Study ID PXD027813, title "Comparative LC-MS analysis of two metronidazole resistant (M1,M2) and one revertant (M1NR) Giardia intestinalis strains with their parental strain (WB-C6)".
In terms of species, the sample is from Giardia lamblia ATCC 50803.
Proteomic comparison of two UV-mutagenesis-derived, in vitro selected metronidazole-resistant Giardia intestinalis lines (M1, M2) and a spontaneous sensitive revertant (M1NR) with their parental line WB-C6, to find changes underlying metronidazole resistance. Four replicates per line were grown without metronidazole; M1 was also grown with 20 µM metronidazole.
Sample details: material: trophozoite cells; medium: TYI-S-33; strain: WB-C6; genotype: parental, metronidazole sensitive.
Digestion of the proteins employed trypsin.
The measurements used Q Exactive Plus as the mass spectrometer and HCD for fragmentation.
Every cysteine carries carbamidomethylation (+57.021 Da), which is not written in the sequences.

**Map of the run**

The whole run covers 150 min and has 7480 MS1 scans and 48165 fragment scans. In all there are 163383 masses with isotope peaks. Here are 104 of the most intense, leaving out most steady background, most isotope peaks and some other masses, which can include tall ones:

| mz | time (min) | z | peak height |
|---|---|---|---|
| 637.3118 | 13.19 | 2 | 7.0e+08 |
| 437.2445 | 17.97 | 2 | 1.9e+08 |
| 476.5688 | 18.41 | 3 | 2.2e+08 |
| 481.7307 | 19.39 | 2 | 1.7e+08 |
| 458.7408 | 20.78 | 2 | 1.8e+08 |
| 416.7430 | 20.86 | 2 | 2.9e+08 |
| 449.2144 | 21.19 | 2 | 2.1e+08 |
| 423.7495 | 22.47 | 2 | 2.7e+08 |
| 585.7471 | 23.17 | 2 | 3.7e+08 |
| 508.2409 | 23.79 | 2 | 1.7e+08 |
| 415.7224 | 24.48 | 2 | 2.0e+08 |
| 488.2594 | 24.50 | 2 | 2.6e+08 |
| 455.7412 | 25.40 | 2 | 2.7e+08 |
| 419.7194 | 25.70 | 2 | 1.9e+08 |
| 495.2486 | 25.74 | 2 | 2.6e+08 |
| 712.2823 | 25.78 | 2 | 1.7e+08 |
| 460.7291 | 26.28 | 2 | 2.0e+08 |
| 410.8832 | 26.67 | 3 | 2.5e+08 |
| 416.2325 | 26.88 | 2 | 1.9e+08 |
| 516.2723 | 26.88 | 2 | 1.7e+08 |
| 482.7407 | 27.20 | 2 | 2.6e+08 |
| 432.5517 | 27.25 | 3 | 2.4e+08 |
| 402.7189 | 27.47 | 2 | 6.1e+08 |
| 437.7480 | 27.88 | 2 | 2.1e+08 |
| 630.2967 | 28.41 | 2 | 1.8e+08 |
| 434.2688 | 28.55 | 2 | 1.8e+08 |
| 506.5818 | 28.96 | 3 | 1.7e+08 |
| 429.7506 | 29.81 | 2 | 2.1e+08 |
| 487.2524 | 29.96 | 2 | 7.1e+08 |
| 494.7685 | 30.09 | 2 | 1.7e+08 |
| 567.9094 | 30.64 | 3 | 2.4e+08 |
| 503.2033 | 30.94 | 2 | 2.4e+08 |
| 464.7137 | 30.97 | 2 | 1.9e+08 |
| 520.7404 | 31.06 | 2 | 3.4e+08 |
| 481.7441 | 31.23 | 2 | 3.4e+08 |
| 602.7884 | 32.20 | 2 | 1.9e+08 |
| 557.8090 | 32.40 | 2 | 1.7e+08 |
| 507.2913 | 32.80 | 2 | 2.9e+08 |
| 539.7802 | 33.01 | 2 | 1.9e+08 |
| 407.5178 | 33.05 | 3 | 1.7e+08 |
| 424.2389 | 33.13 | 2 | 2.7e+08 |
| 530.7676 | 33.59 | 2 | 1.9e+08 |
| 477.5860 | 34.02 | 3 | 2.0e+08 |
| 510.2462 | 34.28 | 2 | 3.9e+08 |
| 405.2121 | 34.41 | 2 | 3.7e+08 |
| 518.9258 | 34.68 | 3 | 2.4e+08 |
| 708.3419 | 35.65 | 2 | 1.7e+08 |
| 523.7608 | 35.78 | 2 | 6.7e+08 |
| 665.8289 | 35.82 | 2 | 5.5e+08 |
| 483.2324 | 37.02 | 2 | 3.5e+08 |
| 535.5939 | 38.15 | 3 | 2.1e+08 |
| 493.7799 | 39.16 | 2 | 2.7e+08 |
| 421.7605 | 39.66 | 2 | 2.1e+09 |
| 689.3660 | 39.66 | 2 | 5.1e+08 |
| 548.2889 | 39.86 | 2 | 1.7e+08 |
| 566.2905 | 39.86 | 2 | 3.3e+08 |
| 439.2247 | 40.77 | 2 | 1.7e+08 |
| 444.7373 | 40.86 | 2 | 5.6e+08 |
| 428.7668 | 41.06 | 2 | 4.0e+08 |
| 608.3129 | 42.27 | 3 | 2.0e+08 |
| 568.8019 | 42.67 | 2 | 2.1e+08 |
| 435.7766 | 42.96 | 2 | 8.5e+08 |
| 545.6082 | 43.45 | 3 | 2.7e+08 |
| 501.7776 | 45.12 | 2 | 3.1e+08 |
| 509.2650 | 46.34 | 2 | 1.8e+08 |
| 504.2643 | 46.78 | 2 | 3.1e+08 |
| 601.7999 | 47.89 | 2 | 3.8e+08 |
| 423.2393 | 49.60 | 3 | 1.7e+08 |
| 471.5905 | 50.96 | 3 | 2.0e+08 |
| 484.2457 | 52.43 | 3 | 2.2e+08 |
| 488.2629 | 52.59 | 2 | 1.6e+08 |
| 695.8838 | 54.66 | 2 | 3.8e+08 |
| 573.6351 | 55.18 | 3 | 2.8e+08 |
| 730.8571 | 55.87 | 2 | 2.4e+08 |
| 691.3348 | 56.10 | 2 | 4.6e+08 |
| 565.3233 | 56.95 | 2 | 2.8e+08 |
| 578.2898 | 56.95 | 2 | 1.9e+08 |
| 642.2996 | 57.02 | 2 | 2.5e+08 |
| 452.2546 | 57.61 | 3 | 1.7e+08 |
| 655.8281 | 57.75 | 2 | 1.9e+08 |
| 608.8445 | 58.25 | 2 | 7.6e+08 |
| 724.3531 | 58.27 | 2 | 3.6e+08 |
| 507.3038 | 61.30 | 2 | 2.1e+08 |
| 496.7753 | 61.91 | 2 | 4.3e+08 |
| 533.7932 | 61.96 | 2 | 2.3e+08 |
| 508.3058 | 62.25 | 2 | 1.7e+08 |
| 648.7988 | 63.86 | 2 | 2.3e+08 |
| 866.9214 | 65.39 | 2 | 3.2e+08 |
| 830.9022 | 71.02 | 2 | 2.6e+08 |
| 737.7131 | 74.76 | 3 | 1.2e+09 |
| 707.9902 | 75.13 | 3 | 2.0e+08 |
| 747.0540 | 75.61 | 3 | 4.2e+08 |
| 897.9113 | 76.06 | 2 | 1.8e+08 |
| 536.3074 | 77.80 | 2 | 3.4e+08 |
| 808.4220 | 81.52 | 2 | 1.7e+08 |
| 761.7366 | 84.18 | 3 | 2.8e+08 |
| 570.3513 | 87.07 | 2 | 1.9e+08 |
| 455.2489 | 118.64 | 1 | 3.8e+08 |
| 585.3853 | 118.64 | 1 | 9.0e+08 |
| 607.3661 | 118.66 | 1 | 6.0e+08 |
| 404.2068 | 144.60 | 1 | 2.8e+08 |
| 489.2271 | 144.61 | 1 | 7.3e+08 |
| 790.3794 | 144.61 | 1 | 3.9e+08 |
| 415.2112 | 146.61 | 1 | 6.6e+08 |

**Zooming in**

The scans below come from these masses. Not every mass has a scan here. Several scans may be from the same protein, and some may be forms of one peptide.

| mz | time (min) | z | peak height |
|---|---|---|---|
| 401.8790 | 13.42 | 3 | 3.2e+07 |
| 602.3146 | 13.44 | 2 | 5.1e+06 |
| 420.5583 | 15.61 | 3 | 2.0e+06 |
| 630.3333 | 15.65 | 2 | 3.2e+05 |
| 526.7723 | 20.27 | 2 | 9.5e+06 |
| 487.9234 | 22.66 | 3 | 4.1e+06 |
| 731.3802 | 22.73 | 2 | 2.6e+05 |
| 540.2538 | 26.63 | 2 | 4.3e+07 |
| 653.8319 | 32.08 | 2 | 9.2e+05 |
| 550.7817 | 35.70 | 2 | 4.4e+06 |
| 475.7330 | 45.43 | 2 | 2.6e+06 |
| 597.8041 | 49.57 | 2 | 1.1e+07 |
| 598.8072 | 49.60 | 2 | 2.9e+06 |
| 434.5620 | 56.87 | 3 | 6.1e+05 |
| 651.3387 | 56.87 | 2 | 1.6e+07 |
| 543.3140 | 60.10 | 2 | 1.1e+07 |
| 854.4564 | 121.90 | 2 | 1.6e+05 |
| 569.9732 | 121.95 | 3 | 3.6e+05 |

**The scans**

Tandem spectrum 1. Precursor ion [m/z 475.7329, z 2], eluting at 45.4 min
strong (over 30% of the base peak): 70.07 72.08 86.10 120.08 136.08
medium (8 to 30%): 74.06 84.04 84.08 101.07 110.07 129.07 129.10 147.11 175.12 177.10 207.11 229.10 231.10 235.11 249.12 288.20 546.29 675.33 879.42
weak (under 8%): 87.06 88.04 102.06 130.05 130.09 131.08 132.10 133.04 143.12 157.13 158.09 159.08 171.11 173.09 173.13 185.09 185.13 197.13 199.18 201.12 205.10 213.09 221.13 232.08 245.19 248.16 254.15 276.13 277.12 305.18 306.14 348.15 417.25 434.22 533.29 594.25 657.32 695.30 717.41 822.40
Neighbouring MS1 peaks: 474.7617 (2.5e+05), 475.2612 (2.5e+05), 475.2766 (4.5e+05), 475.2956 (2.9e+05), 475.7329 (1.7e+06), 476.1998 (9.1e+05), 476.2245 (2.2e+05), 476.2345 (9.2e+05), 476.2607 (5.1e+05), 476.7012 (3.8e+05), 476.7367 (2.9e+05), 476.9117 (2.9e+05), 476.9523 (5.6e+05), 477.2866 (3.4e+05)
Peptide call: AGFEEELR
How sure: 99%
Source protein: Spindle pole protein (GL50803_0021444, A8BED1)
Marked peaks: immonium L/I at 86.10, immonium F at 120.08, y5 at 675.33, y4 at 546.29, y1 at 175.12, y2 at 288.20, internal GF-CO at 177.10, a2 at 101.07, b2 at 129.07, internal FE-CO at 249.12, immonium E-H2O at 84.04, y7 at 879.42, immonium E at 102.06, internal FE at 277.12, y5-H2O at 657.32, y3 at 417.25, y6 at 822.40, internal GF at 205.10, y1-NH3 at 158.09, b3 at 276.13

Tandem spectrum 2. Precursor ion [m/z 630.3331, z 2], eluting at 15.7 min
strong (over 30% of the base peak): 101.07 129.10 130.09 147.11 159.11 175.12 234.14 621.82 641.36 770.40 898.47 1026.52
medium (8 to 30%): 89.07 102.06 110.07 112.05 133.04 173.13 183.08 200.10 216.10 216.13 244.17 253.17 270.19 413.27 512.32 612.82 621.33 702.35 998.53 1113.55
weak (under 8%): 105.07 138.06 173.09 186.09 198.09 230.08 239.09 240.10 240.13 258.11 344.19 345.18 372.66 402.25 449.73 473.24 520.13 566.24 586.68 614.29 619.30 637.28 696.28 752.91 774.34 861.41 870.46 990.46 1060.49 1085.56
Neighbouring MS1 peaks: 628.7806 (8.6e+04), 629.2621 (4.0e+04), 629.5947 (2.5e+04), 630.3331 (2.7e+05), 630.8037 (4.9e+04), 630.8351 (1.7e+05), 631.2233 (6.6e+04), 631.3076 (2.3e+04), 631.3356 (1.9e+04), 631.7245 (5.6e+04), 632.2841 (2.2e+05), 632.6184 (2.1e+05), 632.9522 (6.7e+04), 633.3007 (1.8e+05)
Peptide call: IRELEEQQSK
How sure: 99%
Source protein: Spindle pole protein (GL50803_0021444, A8BED1)
Marked peaks: y1-H2O at 129.10, y2 at 234.14, immonium Q at 101.07, p-NH3++ at 621.82, y1 at 147.11, b7 at 898.47, b6 at 770.40, b8 at 1026.52, b5 at 641.36, y1-NH3 at 130.09, p-H2O++ at 621.33, y2-H2O at 216.13, a8 at 998.53, internal QS at 216.10, immonium E at 102.06, b2-NH3 at 253.17, b2 at 270.19, b9 at 1113.55, b4 at 512.32, y8 at 990.46, y3-NH3 at 345.18, y5 at 619.30, a9 at 1085.56, internal EQ-H2O at 240.10, internal QS-H2O at 198.09, internal EQ at 258.11, b7++ at 449.73, y7 at 861.41, y3-H2O at 344.19, y4-NH3 at 473.24, a7 at 870.46

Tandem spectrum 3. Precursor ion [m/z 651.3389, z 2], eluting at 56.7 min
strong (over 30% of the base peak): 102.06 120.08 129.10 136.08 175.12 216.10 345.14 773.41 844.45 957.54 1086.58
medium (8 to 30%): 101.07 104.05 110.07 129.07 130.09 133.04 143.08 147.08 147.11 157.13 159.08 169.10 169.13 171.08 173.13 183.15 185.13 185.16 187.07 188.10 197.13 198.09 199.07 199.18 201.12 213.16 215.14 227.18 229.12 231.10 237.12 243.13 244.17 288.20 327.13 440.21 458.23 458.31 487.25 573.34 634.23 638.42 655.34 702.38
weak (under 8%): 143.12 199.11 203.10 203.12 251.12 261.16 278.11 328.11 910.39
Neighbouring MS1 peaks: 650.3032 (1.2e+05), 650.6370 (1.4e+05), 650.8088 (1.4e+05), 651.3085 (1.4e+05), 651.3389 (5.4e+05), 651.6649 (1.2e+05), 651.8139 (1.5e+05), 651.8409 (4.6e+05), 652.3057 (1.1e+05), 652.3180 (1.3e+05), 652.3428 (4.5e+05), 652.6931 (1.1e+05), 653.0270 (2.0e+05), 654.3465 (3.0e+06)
Peptide call: NTELAAEDAVLR
How sure: 99%
Source protein: Spindle pole protein (GL50803_0021444, A8BED1)
Marked peaks: b2 at 216.10, y8 at 844.45, y7 at 773.41, y9 at 957.54, y1 at 175.12, b3 at 345.14, y10 at 1086.58, immonium E at 102.06, y6 at 702.38, a2 at 188.10, b3-H2O at 327.13, y4 at 458.31, b2-H2O at 198.09, y5 at 573.34, internal AA at 143.08, internal LA at 185.13, internal EL-CO at 215.14, b2-NH3 at 199.07, internal LA-CO at 157.13, internal VL-CO at 185.16, internal DA-CO at 159.08, internal DA at 187.07, y2 at 288.20, internal VL at 213.16, internal EL at 243.13, internal TE at 231.10, internal TE-CO at 203.10

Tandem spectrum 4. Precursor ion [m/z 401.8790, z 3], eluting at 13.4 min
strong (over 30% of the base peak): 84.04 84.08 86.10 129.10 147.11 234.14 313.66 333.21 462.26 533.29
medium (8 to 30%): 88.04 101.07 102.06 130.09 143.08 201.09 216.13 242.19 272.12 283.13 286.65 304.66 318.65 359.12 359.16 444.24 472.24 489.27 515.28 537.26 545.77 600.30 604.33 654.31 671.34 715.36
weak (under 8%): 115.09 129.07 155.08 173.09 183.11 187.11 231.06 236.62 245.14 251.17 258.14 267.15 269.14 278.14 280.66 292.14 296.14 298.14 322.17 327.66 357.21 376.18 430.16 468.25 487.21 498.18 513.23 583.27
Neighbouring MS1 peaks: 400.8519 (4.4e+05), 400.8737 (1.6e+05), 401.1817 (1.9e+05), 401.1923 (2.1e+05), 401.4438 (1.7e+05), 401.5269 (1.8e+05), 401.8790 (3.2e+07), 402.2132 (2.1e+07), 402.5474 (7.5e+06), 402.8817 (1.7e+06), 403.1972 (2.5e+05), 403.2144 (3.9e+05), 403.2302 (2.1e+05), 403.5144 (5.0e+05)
Peptide call: LKDDQAAEVSK
How sure: 99%
Source protein: Spindle pole protein (GL50803_0021444, A8BED1)
Marked peaks: immonium L/I at 86.10, y1-H2O at 129.10, y2 at 234.14, y5 at 533.29, immonium E-H2O at 84.04, immonium K-NH3 at 84.08, y4 at 462.26, y3 at 333.21, y1 at 147.11, y6 at 604.33, y4-H2O at 444.24, internal AE at 201.09, y2-H2O at 216.13, immonium E at 102.06, y10-NH3++ at 537.26, y1-NH3 at 130.09, b5 at 600.30, b2 at 242.19, y10++ at 545.77, b6 at 671.34, immonium Q at 101.07, internal KDD at 359.16, internal DDQ at 359.12, y5-H2O at 515.28, internal AA at 143.08, y7-NH3 at 715.36, internal AAE at 272.12, immonium D at 88.04, b4 at 472.24, b6-NH3 at 654.31, internal AE-CO at 173.09, b5-NH3++ at 292.14, b5-NH3 at 583.27, y5++ at 267.15, internal DD at 231.06, b6-NH3++ at 327.66, y5-H2O++ at 258.14, internal DDQA at 430.16, b4++ at 236.62, internal KDDQ at 487.21, b3 at 357.21, internal AA-CO at 115.09, internal VS at 187.11

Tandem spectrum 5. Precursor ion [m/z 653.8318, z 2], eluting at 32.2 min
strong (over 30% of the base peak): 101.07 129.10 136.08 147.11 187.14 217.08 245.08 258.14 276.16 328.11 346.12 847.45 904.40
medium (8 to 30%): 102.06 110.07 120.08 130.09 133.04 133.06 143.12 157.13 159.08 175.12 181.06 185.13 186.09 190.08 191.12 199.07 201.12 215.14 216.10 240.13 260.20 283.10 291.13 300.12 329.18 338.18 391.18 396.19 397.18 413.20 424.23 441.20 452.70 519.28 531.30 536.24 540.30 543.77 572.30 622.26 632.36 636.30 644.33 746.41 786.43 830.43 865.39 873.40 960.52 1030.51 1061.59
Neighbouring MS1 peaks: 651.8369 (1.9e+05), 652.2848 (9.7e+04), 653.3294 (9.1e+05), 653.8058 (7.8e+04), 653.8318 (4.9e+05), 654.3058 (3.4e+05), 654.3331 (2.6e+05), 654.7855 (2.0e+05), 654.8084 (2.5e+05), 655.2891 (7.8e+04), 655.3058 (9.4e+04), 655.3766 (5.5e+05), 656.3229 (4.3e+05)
Peptide call: DETITNLKDEK as its M+1 isotope
How sure: 99%
Source protein: Spindle pole protein (GL50803_0021444, A8BED1)
Marked peaks: y7 at 847.45, b2 at 245.08, b3 at 346.12, y1-H2O at 129.10, a2 at 217.08, b3-H2O at 328.11, y2 at 276.16, y2-H2O at 258.14, y1 at 147.11, internal TI-CO at 187.14, internal TI at 215.14, y9 at 1061.59, y6 at 746.41, y9++ at 531.30, y1-NH3 at 130.09, b9 at 1030.51, y3 at 391.18, b4-H2O at 441.20, p-H2O++ at 644.33, y7-NH3 at 830.43, y4 at 519.28, immonium E at 102.06, internal TN at 216.10, y5 at 632.36, internal ITN at 329.18, y7++ at 424.23

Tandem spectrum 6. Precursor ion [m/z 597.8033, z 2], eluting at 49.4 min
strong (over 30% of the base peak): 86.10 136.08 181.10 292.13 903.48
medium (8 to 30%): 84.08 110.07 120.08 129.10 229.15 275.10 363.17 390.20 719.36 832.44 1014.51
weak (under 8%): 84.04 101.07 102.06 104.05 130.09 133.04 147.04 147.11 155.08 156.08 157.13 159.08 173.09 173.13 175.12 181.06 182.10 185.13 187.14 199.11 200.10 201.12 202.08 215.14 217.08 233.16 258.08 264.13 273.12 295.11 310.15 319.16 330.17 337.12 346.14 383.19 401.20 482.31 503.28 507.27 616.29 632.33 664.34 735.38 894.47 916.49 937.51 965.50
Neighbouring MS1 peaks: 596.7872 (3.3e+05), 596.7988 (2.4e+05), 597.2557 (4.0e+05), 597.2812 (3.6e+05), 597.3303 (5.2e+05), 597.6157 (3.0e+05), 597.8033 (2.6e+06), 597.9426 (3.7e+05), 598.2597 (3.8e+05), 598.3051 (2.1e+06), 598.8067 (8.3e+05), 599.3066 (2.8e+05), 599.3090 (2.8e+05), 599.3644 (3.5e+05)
Peptide call: YQAISELAGDK
How sure: 99%
Source protein: Spindle pole protein (GL50803_0021444, A8BED1)
Marked peaks: immonium Y at 136.08, y9 at 903.48, b2 at 292.13, immonium L/I at 86.10, y7 at 719.36, b3 at 363.17, y8 at 832.44, b2-NH3 at 275.10, y1-H2O at 129.10, y4 at 390.20, y10-NH3 at 1014.51, immonium K-NH3 at 84.08, y1 at 147.11, y3 at 319.16, y10-H2O++ at 507.27, immonium Q at 101.07, y5 at 503.28, immonium E-H2O at 84.04, immonium E at 102.06, internal AISE at 401.20, y1-NH3 at 130.09, internal AI-CO at 157.13, internal SE at 217.08, y6 at 632.33, a2 at 264.13, internal IS-CO at 173.13, internal AI at 185.13, internal QA at 200.10, internal IS at 201.12, internal ISE at 330.17, b3-NH3 at 346.14

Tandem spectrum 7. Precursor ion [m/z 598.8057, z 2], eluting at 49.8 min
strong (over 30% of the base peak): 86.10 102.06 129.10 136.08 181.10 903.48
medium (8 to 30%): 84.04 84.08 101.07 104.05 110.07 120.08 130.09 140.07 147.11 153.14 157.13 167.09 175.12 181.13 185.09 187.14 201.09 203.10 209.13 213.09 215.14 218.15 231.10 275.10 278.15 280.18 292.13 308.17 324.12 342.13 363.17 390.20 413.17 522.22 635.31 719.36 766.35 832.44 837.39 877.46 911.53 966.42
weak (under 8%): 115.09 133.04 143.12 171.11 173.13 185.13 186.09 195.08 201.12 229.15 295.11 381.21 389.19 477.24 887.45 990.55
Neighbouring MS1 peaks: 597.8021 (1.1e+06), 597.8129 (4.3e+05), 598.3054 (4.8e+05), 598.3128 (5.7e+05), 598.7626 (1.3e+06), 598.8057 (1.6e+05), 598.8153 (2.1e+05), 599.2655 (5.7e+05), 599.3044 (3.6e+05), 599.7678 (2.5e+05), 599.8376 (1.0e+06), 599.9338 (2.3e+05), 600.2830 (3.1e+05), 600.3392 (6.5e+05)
Peptide call: YQAISELAGDK as its M+2 isotope
How sure: 99%
Source protein: Spindle pole protein (GL50803_0021444, A8BED1)
Marked peaks: immonium Y at 136.08, immonium L/I at 86.10, immonium E at 102.06, y1-H2O at 129.10, y9 at 903.48, b2 at 292.13, y1 at 147.11, immonium K-NH3 at 84.08, y7 at 719.36, immonium E-H2O at 84.04, immonium Q at 101.07, y1-NH3 at 130.09, y8 at 832.44, b3 at 363.17, b2-NH3 at 275.10, y4 at 390.20

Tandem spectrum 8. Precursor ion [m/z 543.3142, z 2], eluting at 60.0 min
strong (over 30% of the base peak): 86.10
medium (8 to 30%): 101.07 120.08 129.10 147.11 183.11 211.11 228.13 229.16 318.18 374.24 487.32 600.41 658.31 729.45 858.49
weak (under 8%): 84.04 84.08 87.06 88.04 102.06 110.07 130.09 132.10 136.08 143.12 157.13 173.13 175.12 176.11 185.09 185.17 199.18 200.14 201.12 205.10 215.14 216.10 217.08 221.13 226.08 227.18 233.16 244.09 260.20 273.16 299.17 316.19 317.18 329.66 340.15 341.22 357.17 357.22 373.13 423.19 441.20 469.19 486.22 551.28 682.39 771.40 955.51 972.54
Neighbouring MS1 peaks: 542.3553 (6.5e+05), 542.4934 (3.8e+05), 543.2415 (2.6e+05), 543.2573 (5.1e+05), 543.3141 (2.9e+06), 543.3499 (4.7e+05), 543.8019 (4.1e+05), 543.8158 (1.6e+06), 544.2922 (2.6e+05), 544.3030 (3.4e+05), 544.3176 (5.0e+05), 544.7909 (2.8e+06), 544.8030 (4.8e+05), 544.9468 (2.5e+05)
Peptide call: LNEEIINLK
How sure: 99%
Source protein: Spindle pole protein (GL50803_0021444, A8BED1)
Marked peaks: immonium L/I at 86.10, b2 at 228.13, y4 at 487.32, y7 at 858.49, y3 at 374.24, y1-H2O at 129.10, y6 at 729.45, y5 at 600.41, b2-NH3 at 211.11, y1 at 147.11, a2 at 200.14, y8 at 972.54, internal II-CO at 199.18, internal II at 227.18, immonium K-NH3 at 84.08, immonium E-H2O at 84.04, y2 at 260.20, immonium E at 102.06, b4-NH3 at 469.19, internal NE at 244.09, immonium N at 87.06, internal IIN at 341.22, b4 at 486.22, internal NEE at 373.13, b3-NH3 at 340.15, y1-NH3 at 130.09, y3-NH3 at 357.22, internal NE-CO at 216.10, b3 at 357.17, y8-NH3 at 955.51, internal NE-H2O at 226.08

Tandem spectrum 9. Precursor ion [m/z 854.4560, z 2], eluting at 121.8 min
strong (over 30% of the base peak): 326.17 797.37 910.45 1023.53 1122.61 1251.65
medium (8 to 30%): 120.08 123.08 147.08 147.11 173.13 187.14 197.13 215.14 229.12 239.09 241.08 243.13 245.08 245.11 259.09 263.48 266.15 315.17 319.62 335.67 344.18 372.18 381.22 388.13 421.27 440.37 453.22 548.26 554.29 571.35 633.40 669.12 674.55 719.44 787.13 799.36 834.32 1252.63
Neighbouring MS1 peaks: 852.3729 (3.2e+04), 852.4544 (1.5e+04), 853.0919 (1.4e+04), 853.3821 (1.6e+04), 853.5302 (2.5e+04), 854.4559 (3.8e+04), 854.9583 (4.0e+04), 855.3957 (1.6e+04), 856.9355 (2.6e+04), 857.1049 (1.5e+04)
Peptide call: ITELEVLLSEAESFK
How sure: 99%
Source protein: Spindle pole protein (GL50803_0021444, A8BED1)
Marked peaks: y7 at 797.37, b3-H2O at 326.17, y8 at 910.45, y10 at 1122.61, y9 at 1023.53, y11 at 1251.65, b2-H2O at 197.13, b2 at 215.14, immonium F at 120.08, b3 at 344.18, y1 at 147.11, a2 at 187.14, internal EL at 243.13, y3 at 381.22, internal EV at 229.12

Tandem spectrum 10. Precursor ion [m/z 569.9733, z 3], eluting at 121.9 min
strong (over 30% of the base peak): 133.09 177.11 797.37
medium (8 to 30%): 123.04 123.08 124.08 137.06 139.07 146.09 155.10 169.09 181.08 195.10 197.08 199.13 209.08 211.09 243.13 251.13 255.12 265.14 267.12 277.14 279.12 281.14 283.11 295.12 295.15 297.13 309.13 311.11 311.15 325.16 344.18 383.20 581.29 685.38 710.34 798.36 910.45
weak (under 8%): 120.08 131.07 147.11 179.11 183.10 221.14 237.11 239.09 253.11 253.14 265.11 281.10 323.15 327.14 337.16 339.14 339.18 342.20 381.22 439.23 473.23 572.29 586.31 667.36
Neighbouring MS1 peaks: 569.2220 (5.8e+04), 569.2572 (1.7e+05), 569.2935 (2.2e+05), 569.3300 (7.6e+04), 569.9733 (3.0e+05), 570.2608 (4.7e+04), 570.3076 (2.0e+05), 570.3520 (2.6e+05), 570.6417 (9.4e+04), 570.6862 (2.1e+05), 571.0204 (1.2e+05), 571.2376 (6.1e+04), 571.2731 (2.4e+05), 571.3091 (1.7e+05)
Same neutral mass as scan 9, in a different charge state and at about the same time. Recurring here: that scan's b3, y1, y3, y7 and y8.
Peptide call: ITELEVLLSEAESFK
How sure: 98%
Source protein: Spindle pole protein (GL50803_0021444, A8BED1)
Marked peaks: y7 at 797.37, y5 at 581.29, y8 at 910.45, b6 at 685.38, y6 at 710.34, b3 at 344.18, immonium F at 120.08, b6-H2O at 667.36, y3 at 381.22, y1 at 147.11, b5 at 586.31

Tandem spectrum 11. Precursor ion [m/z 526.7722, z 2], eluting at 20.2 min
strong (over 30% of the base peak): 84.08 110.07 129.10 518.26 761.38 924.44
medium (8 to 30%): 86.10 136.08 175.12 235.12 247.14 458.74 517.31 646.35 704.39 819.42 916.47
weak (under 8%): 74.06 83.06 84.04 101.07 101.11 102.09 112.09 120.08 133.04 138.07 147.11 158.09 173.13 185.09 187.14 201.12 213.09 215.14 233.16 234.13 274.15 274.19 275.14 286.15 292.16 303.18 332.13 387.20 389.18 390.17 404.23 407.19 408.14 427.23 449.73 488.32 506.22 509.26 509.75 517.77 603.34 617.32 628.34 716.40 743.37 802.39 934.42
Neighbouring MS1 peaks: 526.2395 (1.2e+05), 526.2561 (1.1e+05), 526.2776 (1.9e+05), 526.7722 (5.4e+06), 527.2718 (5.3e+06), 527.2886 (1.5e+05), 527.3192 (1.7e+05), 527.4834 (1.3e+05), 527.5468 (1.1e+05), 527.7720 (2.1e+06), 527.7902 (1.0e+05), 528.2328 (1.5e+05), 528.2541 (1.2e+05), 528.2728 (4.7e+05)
Peptide call: KYDELTQR
How sure: 99%
Source protein: Spindle pole protein (GL50803_0021444, A8BED1)
Marked peaks: immonium K-NH3 at 84.08, p-NH3++ at 518.26, y7 at 924.44, y6 at 761.38, y1 at 175.12, y5 at 646.35, immonium L/I at 86.10, y4 at 517.31, immonium Y at 136.08, a1 at 101.11, y3 at 404.23, b2 at 292.16, b2-H2O at 274.15, immonium T at 74.06, b2-NH3 at 275.14, y5-H2O at 628.34, immonium E-H2O at 84.04, b3 at 407.19, y1-NH3 at 158.09, immonium Q at 101.07, y2 at 303.18, y3-NH3 at 387.20, b3-NH3 at 390.17, y2-NH3 at 286.15, immonium R-NH3 at 112.09, internal YDE at 408.14, p-H2O++ at 517.77, y6-H2O at 743.37, b3-H2O at 389.18
Another precursor seems to contribute: HPDTDTVIR, charge 2, m/z 527.27; its peaks: b2 at 235.12, y4 at 488.32, y6 at 704.39, y7 at 819.42, y8 at 916.47

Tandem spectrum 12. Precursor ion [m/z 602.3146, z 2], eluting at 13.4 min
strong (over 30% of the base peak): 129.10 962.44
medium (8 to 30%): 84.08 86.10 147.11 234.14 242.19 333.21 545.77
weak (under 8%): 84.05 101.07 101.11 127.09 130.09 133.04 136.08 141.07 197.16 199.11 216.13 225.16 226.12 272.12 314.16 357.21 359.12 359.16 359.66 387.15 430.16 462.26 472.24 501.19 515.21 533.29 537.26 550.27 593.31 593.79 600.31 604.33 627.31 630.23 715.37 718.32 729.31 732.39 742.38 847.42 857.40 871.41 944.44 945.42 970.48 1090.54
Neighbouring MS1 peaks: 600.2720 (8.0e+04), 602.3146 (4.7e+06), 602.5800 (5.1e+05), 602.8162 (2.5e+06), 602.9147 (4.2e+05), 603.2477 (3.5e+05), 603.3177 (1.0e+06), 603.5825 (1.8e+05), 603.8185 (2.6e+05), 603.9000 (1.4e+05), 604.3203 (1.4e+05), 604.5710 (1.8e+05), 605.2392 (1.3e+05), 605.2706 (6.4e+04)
Same neutral mass as scan 4, in a different charge state and at about the same time. The peaks in common include that scan's b5, y1, y2, y3, y4, y5, y6 and y10++.
Peptide call: LKDDQAAEVSK
How sure: 99%
Source protein: Spindle pole protein (GL50803_0021444, A8BED1)
Marked peaks: y1-H2O at 129.10, y9 at 962.44, y10++ at 545.77, y2 at 234.14, immonium K-NH3 at 84.08, b2 at 242.19, immonium L/I at 86.10, y1 at 147.11, y3 at 333.21, y8 at 847.42, y6 at 604.33, y5 at 533.29, b3 at 357.21, y7 at 732.39, b8 at 871.41, y10-NH3++ at 537.26, y4 at 462.26, b4 at 472.24, y2-H2O at 216.13, y1-NH3 at 130.09, internal AAE at 272.12, internal DDQA at 430.16, b9 at 970.48, y10 at 1090.54, b2-NH3 at 225.16, y7-NH3 at 715.37, p-H2O++ at 593.31, immonium Q at 101.07, y9-H2O at 944.44, b7 at 742.38, immonium K at 101.11, immonium E-H2O at 84.05, b5 at 600.31, internal DDQ at 359.12, y9-NH3 at 945.42, internal KDD at 359.16

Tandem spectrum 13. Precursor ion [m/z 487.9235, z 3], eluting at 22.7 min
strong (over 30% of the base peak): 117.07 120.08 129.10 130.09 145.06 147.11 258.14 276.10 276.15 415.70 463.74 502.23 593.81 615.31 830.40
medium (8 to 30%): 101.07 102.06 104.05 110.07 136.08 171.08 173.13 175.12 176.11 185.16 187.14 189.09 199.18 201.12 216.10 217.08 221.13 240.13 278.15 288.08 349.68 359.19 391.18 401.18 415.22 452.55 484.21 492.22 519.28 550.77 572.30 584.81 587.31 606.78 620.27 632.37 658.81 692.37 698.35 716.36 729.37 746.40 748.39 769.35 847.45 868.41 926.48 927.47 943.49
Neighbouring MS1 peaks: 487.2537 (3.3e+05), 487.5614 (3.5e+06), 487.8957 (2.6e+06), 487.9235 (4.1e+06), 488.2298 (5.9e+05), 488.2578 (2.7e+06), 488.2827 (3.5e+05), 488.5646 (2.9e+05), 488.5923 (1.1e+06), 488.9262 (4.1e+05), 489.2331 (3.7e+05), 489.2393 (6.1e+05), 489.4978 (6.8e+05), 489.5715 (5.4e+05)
Peptide call: RDETITNLKDEK
How sure: 99%
Source protein: Spindle pole protein (GL50803_0021444, A8BED1)
Marked peaks: y1-H2O at 129.10, b4 at 502.23, b10++ at 593.81, y2-H2O at 258.14, y1 at 147.11, b5 at 615.31, y2 at 276.15, b7 at 830.40, y1-NH3 at 130.09, b7++ at 415.70, b8-NH3++ at 463.74, y7 at 847.45, b6-H2O++ at 349.68, y6 at 746.40, immonium E at 102.06, y3 at 391.18, b8 at 943.49, y4 at 519.28, internal TN at 216.10, b3 at 401.18, y7-H2O++ at 415.22, b4-H2O at 484.21, y10-NH3++ at 587.31, b6-H2O at 698.35, y5 at 632.37, b6 at 716.36, y6-NH3 at 729.37, b10-H2O++ at 584.81

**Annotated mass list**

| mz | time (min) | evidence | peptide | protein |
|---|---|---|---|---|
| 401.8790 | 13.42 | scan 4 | LKDDQAAEVSK | Spindle pole protein (A8BED1) |
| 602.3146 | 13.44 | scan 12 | LKDDQAAEVSK | Spindle pole protein (A8BED1) |
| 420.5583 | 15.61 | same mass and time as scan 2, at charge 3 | IRELEEQQSK | Spindle pole protein (A8BED1) |
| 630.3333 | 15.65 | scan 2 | IRELEEQQSK | Spindle pole protein (A8BED1) |
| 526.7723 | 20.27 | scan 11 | KYDELTQR | Spindle pole protein (A8BED1) |
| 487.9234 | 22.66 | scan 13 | RDETITNLKDEK | Spindle pole protein (A8BED1) |
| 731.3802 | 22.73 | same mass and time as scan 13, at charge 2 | RDETITNLKDEK | Spindle pole protein (A8BED1) |
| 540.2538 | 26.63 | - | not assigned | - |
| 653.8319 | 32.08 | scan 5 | DETITNLKDEK as its M+1 isotope | Spindle pole protein (A8BED1) |
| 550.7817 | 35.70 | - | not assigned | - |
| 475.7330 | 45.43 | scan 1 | AGFEEELR | Spindle pole protein (A8BED1) |
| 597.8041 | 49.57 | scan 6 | YQAISELAGDK | Spindle pole protein (A8BED1) |
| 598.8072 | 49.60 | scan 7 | YQAISELAGDK as its M+2 isotope | Spindle pole protein (A8BED1) |
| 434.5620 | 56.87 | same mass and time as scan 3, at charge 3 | NTELAAEDAVLR | Spindle pole protein (A8BED1) |
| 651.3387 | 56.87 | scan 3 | NTELAAEDAVLR | Spindle pole protein (A8BED1) |
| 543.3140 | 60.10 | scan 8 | LNEEIINLK | Spindle pole protein (A8BED1) |
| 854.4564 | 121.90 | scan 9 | ITELEVLLSEAESFK | Spindle pole protein (A8BED1) |
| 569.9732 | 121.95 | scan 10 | ITELEVLLSEAESFK | Spindle pole protein (A8BED1) |

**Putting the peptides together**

- Scans 1, 2, 3, 4, 5, 6, 7, 8, 9, 10, 11, 12 and 13: 10 peptides of Spindle pole protein (GL50803_0021444, A8BED1). These scans cover residues 262-276, 278-285, 296-306, 350-371, 427-437, 501-512, 515-523 and 557-564 of its 588 residues.